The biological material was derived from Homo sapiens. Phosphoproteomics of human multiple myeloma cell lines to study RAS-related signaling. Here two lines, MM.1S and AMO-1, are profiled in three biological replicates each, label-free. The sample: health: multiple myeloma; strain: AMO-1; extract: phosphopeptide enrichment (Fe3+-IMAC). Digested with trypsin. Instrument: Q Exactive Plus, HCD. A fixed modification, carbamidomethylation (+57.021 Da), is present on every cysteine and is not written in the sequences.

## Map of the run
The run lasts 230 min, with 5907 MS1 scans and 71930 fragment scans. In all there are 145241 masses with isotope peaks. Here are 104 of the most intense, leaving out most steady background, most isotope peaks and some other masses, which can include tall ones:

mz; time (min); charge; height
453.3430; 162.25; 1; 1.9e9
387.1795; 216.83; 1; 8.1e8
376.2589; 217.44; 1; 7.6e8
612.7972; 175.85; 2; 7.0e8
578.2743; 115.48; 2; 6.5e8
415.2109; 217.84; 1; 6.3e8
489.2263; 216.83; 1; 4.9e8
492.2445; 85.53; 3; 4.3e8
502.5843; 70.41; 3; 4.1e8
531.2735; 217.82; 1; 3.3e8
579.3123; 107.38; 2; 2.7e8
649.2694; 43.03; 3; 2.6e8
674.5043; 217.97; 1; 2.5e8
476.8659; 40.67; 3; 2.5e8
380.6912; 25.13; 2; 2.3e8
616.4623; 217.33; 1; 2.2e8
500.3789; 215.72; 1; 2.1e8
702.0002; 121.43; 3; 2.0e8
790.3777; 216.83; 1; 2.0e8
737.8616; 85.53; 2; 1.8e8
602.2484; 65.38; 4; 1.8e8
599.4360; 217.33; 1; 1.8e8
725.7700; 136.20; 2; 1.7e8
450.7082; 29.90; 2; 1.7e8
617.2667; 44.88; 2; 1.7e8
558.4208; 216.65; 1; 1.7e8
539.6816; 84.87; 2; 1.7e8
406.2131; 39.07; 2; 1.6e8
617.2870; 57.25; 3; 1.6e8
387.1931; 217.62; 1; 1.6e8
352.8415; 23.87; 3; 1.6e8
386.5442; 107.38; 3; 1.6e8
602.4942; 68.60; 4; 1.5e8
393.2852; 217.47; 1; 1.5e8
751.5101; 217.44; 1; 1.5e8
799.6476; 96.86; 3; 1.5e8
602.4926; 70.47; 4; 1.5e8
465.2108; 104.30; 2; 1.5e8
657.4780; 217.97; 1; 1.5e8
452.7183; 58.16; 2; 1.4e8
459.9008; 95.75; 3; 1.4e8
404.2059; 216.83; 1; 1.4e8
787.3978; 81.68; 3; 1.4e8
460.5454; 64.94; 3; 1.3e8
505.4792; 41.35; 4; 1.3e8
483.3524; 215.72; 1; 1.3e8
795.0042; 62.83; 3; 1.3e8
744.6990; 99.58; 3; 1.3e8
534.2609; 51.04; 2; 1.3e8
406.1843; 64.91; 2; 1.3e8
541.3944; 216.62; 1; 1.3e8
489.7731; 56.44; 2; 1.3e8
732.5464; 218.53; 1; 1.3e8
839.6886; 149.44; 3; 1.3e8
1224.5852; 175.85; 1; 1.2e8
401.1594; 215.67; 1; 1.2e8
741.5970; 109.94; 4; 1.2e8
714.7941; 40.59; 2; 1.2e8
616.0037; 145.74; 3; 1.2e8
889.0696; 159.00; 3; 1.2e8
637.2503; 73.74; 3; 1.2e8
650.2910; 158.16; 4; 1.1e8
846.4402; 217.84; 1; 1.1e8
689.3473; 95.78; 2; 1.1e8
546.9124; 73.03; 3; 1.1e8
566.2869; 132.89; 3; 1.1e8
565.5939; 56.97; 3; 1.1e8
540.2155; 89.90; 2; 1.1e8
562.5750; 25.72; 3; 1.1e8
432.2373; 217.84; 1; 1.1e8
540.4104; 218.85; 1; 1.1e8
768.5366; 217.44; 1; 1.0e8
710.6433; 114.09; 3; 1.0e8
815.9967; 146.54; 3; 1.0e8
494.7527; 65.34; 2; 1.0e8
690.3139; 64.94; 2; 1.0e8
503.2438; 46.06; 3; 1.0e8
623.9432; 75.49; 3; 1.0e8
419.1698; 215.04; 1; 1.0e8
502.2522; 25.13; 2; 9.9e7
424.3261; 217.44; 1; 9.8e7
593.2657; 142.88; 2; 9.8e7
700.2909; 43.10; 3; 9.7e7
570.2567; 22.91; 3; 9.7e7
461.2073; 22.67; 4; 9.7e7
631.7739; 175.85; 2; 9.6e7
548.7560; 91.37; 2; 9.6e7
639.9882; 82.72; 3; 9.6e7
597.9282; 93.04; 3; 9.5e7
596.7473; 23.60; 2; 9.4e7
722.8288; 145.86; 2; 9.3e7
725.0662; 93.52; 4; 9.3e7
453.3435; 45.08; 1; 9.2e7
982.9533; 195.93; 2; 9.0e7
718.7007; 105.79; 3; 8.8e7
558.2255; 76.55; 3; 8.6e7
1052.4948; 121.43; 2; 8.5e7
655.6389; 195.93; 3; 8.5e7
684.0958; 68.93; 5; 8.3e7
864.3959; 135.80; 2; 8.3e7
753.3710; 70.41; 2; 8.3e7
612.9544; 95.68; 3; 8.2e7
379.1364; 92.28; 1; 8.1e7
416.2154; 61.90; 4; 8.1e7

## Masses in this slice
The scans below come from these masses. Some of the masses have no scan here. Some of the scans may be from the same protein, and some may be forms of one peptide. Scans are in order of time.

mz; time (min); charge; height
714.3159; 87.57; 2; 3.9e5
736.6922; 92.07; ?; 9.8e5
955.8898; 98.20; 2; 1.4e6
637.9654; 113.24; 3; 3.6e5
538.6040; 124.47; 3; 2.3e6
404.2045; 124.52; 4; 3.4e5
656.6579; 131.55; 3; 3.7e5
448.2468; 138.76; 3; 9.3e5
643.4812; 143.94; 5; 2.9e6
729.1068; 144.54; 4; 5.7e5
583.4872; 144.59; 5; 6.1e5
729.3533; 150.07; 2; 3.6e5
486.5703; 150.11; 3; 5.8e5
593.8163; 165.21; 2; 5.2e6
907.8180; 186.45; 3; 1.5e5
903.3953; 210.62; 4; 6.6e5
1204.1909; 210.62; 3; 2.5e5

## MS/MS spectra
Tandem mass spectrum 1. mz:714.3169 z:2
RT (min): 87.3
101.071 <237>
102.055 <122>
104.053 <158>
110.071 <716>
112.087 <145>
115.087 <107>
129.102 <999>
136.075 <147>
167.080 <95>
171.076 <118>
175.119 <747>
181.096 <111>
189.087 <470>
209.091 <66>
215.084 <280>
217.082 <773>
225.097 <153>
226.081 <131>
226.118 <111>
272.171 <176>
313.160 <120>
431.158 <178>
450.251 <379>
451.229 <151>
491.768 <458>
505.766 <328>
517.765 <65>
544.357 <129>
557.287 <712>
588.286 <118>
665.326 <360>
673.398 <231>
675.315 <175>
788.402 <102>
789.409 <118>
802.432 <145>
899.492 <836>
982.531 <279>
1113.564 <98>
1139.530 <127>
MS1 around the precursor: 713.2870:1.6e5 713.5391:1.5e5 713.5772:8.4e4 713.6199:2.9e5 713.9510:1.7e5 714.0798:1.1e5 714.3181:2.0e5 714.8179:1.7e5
Sequence: SEMT[+79.9663]PEELQKR - 99%
Source protein: Small nuclear ribonucleoprotein Sm D2 (SNRPD2, P62316)
Peak labels: 101.07: Imm-Q | 102.06: Imm-E | 104.05: Imm-M | 112.09: Imm-R-NH3 | 175.12: y1 | 189.09: a2 | 217.08: b2 | 431.16: b4-H3PO4 | 450.25: y7^2 | 491.77: y8-H3PO4^2 | 544.36: y4 | 557.29: y9-H3PO4^2 | 665.33: precursor-H3PO4^2 | 673.40: y5 | 899.49: y7 | 982.53: y8-H3PO4 | 1113.56: y9-H3PO4

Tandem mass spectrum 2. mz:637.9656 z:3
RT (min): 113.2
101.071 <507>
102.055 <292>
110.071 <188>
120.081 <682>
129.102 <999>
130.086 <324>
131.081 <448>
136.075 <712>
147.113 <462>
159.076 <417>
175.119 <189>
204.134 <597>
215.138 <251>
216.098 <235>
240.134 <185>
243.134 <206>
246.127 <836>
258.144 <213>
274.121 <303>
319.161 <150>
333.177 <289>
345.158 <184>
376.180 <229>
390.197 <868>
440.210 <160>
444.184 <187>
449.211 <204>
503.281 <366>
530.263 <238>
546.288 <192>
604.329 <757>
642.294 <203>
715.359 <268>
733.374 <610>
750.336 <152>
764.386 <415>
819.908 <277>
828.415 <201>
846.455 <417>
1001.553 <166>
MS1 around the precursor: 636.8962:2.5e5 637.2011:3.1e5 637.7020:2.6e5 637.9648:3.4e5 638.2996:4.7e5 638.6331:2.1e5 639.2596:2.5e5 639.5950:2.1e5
Sequence: ASQSRPNS[+79.9663]SALETLGGEK - 65% / ASQSRPNSS[+79.9663]ALETLGGEK - 25% / ASQS[+79.9663]RPNSSALETLGGEK - 5%
Source protein: Serine/threonine-protein kinase 10 (STK10, O94804)
Peak labels, assuming the first: 101.07: Imm-Q | 102.06: Imm-E | 129.10: y1-H2O | 130.09: y1-NH3 | 131.08: a2 | 147.11: y1 | 159.08: b2 | 215.14: internal-TL | 216.10: internal-SQ | 243.13: internal-LE | 258.14: y2-H2O | 333.18: y3 | 390.20: y4 | 449.21: b9-H3PO4^2 | 503.28: y5 | 530.26: b5 | 604.33: y6 | 715.36: y7-H2O | 733.37: y7 | 764.39: y15-H3PO4^2 | 828.42: y16-H3PO4^2 | 846.46: y8

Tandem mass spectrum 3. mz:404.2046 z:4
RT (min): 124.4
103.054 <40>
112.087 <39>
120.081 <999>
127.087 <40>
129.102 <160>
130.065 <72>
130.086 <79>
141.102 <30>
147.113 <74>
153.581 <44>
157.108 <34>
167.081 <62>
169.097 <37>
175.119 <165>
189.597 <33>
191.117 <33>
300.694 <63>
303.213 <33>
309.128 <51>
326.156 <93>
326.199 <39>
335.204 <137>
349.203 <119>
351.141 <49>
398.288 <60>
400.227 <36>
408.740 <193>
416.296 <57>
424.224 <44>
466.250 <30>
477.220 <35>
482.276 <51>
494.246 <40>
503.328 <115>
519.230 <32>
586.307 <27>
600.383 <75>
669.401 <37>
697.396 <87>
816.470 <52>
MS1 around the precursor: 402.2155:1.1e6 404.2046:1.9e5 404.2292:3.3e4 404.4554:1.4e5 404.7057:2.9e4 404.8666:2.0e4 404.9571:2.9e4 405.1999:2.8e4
Sequence: NNRPAFFS[+79.9663]PSLKR - 99%
Source protein: Uncharacterized protein KIAA0930 (KIAA0930, Q6ICG6)
Peak labels: 112.09: Imm-R-NH3 | 120.08: Imm-F | 141.10: internal-PA-CO | 157.11: y1-H2O | 169.10: internal-PA | 175.12: y1 | 300.69: y5^2 | 303.21: y2 | 335.20: y6-H3PO4^2 | 398.29: y3-H2O | 408.74: y7-H3PO4^2 | 416.30: y3 | 482.28: y8-H3PO4^2 | 503.33: y4 | 600.38: y5 | 669.40: y6-H3PO4 | 816.47: y7-H3PO4

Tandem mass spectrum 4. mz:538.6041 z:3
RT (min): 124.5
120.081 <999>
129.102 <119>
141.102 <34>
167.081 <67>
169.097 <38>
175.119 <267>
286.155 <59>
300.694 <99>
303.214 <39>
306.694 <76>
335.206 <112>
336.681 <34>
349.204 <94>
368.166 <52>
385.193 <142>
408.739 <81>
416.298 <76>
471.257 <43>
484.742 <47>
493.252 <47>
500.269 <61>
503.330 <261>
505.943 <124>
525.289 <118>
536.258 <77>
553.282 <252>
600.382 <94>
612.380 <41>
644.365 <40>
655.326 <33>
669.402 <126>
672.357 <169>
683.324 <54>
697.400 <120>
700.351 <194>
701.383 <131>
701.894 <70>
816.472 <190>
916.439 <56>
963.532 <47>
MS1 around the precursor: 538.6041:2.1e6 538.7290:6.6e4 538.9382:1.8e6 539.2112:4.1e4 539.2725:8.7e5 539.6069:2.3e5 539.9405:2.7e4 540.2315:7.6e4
Same neutral mass as scan 3, in a different charge state and at about the same time. The peaks in common include scan 3's y1, y2, y3, y4, y5 and y5^2.
Sequence: NNRPAFFS[+79.9663]PSLKR - 99%
Source protein: Uncharacterized protein KIAA0930 (KIAA0930, Q6ICG6)
Peak labels: 120.08: Imm-F | 141.10: internal-PA-CO | 169.10: internal-PA | 175.12: y1 | 300.69: y5^2 | 303.21: y2 | 335.21: y6-H3PO4^2 | 368.17: b3-NH3 | 385.19: b3 | 408.74: y7-H3PO4^2 | 416.30: y3 | 503.33: y4 | 505.94: precursor-H3PO4^3 | 525.29: a5 | 536.26: b5-NH3 | 553.28: b5 | 600.38: y5 | 644.37: y11-H3PO4^2 | 669.40: y6-H3PO4 | 672.36: a6 | 683.32: b6-NH3 | 700.35: b6 | 816.47: y7-H3PO4 | 916.44: b8-H3PO4 | 963.53: y8-H3PO4

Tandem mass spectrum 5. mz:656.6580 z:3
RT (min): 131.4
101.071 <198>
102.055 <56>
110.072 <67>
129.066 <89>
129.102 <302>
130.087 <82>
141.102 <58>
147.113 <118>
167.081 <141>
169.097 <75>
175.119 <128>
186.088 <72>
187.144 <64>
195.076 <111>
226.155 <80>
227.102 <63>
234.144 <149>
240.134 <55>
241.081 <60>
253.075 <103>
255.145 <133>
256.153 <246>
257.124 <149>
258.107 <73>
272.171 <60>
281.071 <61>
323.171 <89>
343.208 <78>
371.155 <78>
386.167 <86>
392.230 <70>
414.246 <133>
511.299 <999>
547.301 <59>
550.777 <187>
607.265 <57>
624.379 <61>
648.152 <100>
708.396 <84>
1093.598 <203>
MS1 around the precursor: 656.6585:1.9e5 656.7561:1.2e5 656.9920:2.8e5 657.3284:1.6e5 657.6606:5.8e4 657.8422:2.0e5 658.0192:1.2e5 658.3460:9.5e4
Sequence: AGQEPS[+79.9663]PKPGTDVIPAAPR - 99%
Source protein: FLYWCH-type zinc finger-containing protein 1 (FLYWCH1, Q4VC44)
Peak labels: 101.07: a2 | 102.06: Imm-E | 129.07: b2 | 141.10: internal-PA-CO | 169.10: internal-PA | 175.12: y1 | 186.09: internal-GQ | 226.16: internal-PK | 227.10: internal-EP | 240.13: internal-PAA | 255.15: y2-NH3 | 256.15: y5^2 | 257.12: b3 | 258.11: internal-QE | 272.17: y2 | 343.21: y3 | 371.16: internal-PGTD | 386.17: b4 | 414.25: y4 | 511.30: y5 | 547.30: y11^2 | 624.38: y6 | 1093.60: y11

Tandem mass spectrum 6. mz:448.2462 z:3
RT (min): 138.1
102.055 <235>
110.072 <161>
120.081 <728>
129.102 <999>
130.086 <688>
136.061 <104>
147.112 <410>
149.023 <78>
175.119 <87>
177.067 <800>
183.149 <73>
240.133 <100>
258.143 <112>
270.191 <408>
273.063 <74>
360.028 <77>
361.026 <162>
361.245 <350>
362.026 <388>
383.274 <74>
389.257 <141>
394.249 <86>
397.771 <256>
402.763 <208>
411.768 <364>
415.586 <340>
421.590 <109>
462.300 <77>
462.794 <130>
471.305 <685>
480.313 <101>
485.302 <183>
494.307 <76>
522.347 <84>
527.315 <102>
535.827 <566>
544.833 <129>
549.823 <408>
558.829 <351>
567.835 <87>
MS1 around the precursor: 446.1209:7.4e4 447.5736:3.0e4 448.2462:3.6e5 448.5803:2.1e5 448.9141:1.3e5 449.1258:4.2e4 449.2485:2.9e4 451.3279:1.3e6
Sequence: RILRLS[+79.9663]TFEK - 95% / RILRLST[+79.9663]FEK - 5%
Source protein: Serine/threonine-protein kinase 10 (STK10, O94804)
Peak labels, assuming the first: 102.06: Imm-E | 120.08: Imm-F | 129.10: y1-H2O | 130.09: y1-NH3 | 147.11: y1 | 258.14: y2-H2O | 270.19: b2 | 361.25: b6-H3PO4^2 | 383.27: b3 | 411.77: b7-H3PO4^2 | 415.59: precursor-H3PO4^3 | 485.30: b8-H3PO4^2 | 522.35: b4-NH3 | 544.83: y9-H3PO4^2 | 549.82: b9-H3PO4^2

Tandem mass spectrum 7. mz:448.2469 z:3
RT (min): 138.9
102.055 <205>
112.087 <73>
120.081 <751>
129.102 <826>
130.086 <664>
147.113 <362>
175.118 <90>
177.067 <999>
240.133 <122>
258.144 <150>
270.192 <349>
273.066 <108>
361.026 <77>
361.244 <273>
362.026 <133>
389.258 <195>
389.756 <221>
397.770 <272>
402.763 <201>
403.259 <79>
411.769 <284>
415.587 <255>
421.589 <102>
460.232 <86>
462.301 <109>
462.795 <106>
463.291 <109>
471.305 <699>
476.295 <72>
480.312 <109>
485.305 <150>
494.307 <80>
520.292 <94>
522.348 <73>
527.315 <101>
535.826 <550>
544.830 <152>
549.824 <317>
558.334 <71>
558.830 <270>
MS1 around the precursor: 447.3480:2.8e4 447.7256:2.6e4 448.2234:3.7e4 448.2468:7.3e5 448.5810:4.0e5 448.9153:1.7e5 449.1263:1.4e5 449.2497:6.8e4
Sequence: RILRLS[+79.9663]TFEK - 90% / RILRLST[+79.9663]FEK - 5%
Source protein: Serine/threonine-protein kinase 10 (STK10, O94804)
Peak labels, assuming the first: 102.06: Imm-E | 112.09: Imm-R-NH3 | 120.08: Imm-F | 129.10: y1-H2O | 130.09: y1-NH3 | 147.11: y1 | 258.14: y2-H2O | 270.19: b2 | 361.24: b6-H3PO4^2 | 411.77: b7-H3PO4^2 | 415.59: precursor-H3PO4^3 | 485.31: b8-H3PO4^2 | 522.35: b4-NH3 | 544.83: y9-H3PO4^2 | 549.82: b9-H3PO4^2

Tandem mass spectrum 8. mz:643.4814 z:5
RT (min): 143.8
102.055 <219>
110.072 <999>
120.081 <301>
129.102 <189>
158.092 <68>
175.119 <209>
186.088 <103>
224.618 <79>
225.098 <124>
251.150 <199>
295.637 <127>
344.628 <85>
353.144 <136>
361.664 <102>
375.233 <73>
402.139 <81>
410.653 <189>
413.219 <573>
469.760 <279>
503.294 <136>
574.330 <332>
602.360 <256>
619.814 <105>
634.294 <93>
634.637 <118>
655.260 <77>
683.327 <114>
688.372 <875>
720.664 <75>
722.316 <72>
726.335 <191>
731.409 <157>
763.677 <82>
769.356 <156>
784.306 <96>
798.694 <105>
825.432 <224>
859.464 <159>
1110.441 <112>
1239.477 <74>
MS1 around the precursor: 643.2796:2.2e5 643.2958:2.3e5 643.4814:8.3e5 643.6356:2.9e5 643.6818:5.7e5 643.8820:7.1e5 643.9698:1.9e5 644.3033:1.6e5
Sequence: KS[+79.9663]HSANDSEEFFREDDGGADLHNATNLR via the M+1 peak - 50% / KSHS[+79.9663]ANDSEEFFREDDGGADLHNATNLR via the M+1 peak - 40%
Source protein: Uncharacterized protein KIAA0930 (KIAA0930, Q6ICG6)
Peak labels, assuming the first: 102.06: Imm-E | 110.07: Imm-H | 120.08: Imm-F | 158.09: y1-NH3 | 175.12: y1 | 186.09: internal-AN | 225.10: internal-HS | 251.15: internal-LH | 344.63: b6-NH3^2 | 353.14: b6^2 | 361.66: b7-H3PO4^2 | 402.14: b7-NH3^2 | 410.65: b7^2 | 413.22: y7^2 | 469.76: y8^2 | 503.29: y4 | 574.33: y5 | 619.81: y12^2 | 634.29: y17^3 | 683.33: y18^3 | 688.37: y6 | 722.32: b7-H3PO4 | 726.34: y19^3 | 769.36: y20^3 | 825.43: y7

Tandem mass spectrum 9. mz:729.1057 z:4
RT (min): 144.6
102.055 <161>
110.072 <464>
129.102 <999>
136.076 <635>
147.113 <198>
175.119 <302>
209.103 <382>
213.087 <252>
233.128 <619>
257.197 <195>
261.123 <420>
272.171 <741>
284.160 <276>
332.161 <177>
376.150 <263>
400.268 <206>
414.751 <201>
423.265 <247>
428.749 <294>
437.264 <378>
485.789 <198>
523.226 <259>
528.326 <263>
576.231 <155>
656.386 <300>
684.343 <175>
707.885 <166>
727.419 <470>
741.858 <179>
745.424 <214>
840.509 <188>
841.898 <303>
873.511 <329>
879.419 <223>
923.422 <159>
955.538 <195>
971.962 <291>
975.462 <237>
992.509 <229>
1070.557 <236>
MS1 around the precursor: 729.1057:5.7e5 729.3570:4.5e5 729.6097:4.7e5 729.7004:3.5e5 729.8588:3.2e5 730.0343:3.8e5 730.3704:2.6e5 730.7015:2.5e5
Sequence: KKKPDYLPYAEDES[+79.9663]VDDLAQQKPR - 99%
Source protein: U4/U6.U5 tri-snRNP-associated protein 1 (SART1, O43290)
Peak labels: 102.06: Imm-E | 129.10: b2^2 | 136.08: Imm-Y | 175.12: y1 | 213.09: internal-PD | 233.13: internal-PY-CO | 257.20: b2 | 261.12: internal-PY | 272.17: y2 | 332.16: internal-PYA | 376.15: internal-PDY | 400.27: y3 | 428.75: b7-NH3^2 | 437.26: b7^2 | 485.79: b8^2 | 528.33: y4 | 576.23: internal-PYAED | 656.39: y5 | 684.34: y12-H3PO4^2 | 727.42: y6 | 741.86: y13-H3PO4^2 | 840.51: y7 | 841.90: y15-H3PO4^2 | 873.51: b7 | 955.54: y8 | 971.96: y17-H3PO4^2 | 1070.56: y9

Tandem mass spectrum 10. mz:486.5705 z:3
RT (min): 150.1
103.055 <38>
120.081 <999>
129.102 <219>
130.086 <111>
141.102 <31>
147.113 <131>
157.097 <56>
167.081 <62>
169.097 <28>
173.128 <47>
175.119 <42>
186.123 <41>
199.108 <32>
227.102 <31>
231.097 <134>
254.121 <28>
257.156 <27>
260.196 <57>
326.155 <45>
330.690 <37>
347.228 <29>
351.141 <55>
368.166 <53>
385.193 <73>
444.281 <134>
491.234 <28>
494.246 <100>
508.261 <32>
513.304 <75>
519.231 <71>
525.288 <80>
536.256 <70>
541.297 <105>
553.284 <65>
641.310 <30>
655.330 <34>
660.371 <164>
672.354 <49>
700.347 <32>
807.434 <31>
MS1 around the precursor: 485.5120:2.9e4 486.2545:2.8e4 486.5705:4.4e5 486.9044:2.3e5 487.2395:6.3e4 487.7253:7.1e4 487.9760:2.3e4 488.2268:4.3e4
Against scan 3, the neutral mass is about 156.10 Da lighter. Moved by the same mass: scan 3's y2 to 147.11 (y1 here), y3 to 260.20 (y2 here), y4 to 347.23 (y3 here), y5 to 444.28 (y4 here).
Sequence: NNRPAFFS[+79.9663]PSLK - 99%
Source protein: Uncharacterized protein KIAA0930 (KIAA0930, Q6ICG6)
Peak labels: 120.08: Imm-F | 129.10: y1-H2O | 130.09: y1-NH3 | 141.10: internal-PA-CO | 147.11: y1 | 169.10: internal-PA | 257.16: y5-H3PO4^2 | 260.20: y2 | 330.69: y6-H3PO4^2 | 347.23: y3 | 368.17: b3-NH3 | 385.19: b3 | 444.28: y4 | 513.30: y5-H3PO4 | 525.29: a5 | 536.26: b5-NH3 | 553.28: b5 | 660.37: y6-H3PO4 | 672.35: a6 | 700.35: b6 | 807.43: y7-H3PO4

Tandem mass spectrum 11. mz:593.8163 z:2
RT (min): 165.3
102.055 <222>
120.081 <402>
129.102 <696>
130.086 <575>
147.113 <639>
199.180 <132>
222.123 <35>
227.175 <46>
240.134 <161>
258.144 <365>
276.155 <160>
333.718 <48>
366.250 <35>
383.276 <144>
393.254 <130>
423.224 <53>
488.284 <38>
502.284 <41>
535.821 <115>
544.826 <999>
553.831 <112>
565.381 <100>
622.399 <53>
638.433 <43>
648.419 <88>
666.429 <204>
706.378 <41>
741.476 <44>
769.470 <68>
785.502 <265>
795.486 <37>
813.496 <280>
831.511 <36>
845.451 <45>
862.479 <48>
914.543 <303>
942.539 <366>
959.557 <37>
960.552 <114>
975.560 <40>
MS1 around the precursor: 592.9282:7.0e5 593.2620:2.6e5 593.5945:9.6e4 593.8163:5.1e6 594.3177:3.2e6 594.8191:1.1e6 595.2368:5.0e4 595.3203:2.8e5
Sequence: ILRLS[+79.9663]TFEK - 75% / ILRLST[+79.9663]FEK - 25%
Source protein: Serine/threonine-protein kinase 10 (STK10, O94804)
Peak labels, assuming the first: 102.06: Imm-E | 120.08: Imm-F | 129.10: y1-H2O | 130.09: y1-NH3 | 147.11: y1 | 199.18: a2 | 227.18: b2 | 258.14: y2-H2O | 276.16: y2 | 333.72: b6-H3PO4^2 | 366.25: b3-NH3 | 383.28: b3 | 423.22: y3 | 488.28: y8-H3PO4^2 | 544.83: precursor-H3PO4^2 | 565.38: b5-H3PO4 | 666.43: b6-H3PO4 | 706.38: y6-H3PO4 | 813.50: b7-H3PO4 | 862.48: y7-H3PO4 | 942.54: b8-H3PO4 | 975.56: y8-H3PO4

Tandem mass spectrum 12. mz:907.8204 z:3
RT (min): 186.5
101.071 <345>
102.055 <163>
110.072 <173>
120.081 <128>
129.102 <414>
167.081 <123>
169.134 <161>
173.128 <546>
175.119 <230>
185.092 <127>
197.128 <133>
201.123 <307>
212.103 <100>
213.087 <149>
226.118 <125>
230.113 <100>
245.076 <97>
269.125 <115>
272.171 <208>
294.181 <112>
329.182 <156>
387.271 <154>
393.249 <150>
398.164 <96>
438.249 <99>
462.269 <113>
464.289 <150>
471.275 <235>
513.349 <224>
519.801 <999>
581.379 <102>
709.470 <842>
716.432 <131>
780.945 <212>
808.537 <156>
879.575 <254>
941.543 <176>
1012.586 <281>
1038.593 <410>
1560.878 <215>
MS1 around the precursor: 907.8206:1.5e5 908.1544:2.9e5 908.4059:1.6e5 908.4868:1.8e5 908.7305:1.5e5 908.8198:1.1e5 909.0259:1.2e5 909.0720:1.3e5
Sequence: SLQTTS[+79.9663]PPVVAPGNENGLAVPVPLRK - 75% / SLQTT[+79.9663]SPPVVAPGNENGLAVPVPLRK - 10% / SLQT[+79.9663]TSPPVVAPGNENGLAVPVPLRK - 5%
Source protein: Serine/threonine-protein kinase 10 (STK10, O94804)
Peak labels, assuming the first: 101.07: Imm-Q | 102.06: Imm-E | 129.10: y1-H2O | 173.13: a2 | 201.12: b2 | 226.12: internal-APG | 269.13: internal-PGN | 294.18: internal-PPV | 329.18: b3 | 393.25: internal-PPVV | 398.16: internal-PGNE | 464.29: internal-PPVVA | 513.35: y4 | 709.47: y6 | 780.95: y15^2 | 808.54: y7 | 879.58: y8 | 1012.59: y20^2 | 1560.88: y15

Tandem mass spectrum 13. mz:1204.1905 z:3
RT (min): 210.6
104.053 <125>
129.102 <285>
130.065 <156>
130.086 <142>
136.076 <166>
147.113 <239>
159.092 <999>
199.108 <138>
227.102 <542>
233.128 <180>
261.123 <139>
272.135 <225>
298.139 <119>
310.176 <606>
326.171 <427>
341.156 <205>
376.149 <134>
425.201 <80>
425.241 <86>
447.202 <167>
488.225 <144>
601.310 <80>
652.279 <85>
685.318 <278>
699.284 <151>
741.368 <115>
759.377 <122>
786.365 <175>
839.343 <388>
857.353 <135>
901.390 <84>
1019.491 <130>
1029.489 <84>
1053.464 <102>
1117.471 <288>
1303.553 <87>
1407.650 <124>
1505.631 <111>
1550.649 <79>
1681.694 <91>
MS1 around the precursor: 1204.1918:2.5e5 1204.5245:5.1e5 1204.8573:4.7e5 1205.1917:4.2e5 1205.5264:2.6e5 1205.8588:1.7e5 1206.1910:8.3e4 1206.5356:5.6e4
Sequence: RDS[+79.9663]FIGTPYWMAPEVVMCETMKDTPYDYK - 99%
Source protein: Serine/threonine-protein kinase 10 (STK10, O94804)
Peak labels: 104.05: Imm-M | 129.10: y1-H2O | 130.09: y1-NH3 | 136.08: Imm-Y | 147.11: y1 | 159.09: Imm-W | 199.11: internal-TP | 227.10: internal-PE | 233.13: internal-PY-CO | 261.12: internal-PY | 272.14: b2 | 298.14: internal-APE | 310.18: y2 | 326.17: internal-PEV | 341.16: b3-H3PO4 | 376.15: internal-PYD | 425.20: y3 | 425.24: internal-PEVV | 447.20: internal-PYW | 488.23: b4-H3PO4 | 601.31: b5-H3PO4 | 652.28: b10^2 | 685.32: y5 | 699.28: b5 | 759.38: b7-H3PO4 | 786.37: y6 | 839.34: b7-H2O | 857.35: b7 | 901.39: y7 | 1019.49: b9-H3PO4 | 1029.49: y8 | 1053.46: y17^2 | 1117.47: b9 | 1303.55: b10 | 1407.65: b12-H3PO4 | 1505.63: b12 | 1550.65: y12 | 1681.69: y13

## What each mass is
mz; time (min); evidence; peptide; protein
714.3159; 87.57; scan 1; SEMT[+79.9663]PEELQKR; SNRPD2
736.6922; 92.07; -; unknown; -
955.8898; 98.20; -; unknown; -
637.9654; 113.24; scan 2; ASQSRPNS[+79.9663]SALETLGGEK (site uncertain); STK10
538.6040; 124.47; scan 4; NNRPAFFS[+79.9663]PSLKR; KIAA0930
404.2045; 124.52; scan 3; NNRPAFFS[+79.9663]PSLKR; KIAA0930
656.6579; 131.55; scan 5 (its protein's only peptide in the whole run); AGQEPS[+79.9663]PKPGTDVIPAAPR; FLYWCH1 (rests on one peptide)
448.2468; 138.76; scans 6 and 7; RILRLS[+79.9663]TFEK (site uncertain); STK10
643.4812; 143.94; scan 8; KS[+79.9663]HSANDSEEFFREDDGGADLHNATNLR via the M+1 peak (site uncertain); KIAA0930
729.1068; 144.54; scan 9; KKKPDYLPYAEDES[+79.9663]VDDLAQQKPR; SART1
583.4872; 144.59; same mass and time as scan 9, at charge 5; KKKPDYLPYAEDES[+79.9663]VDDLAQQKPR; SART1
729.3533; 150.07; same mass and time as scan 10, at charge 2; NNRPAFFS[+79.9663]PSLK; KIAA0930
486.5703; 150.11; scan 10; NNRPAFFS[+79.9663]PSLK; KIAA0930
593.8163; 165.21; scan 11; ILRLS[+79.9663]TFEK (site uncertain); STK10
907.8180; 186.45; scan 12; SLQTTS[+79.9663]PPVVAPGNENGLAVPVPLRK (site uncertain); STK10
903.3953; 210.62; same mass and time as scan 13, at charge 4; RDS[+79.9663]FIGTPYWMAPEVVMCETMKDTPYDYK; STK10
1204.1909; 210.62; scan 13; RDS[+79.9663]FIGTPYWMAPEVVMCETMKDTPYDYK; STK10

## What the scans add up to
- Scans 2, 6, 7, 11, 12 and 13: 5 peptides of Serine/threonine-protein kinase 10 (STK10, O94804). These scans cover residues 8-17, 189-217, 387-412 and 447-464 of its 968 residues.
- Scans 3, 4, 8 and 10: 3 peptides of Uncharacterized protein KIAA0930 (KIAA0930, Q6ICG6). These scans cover residues 297-309 and 321-348 of its 404 residues.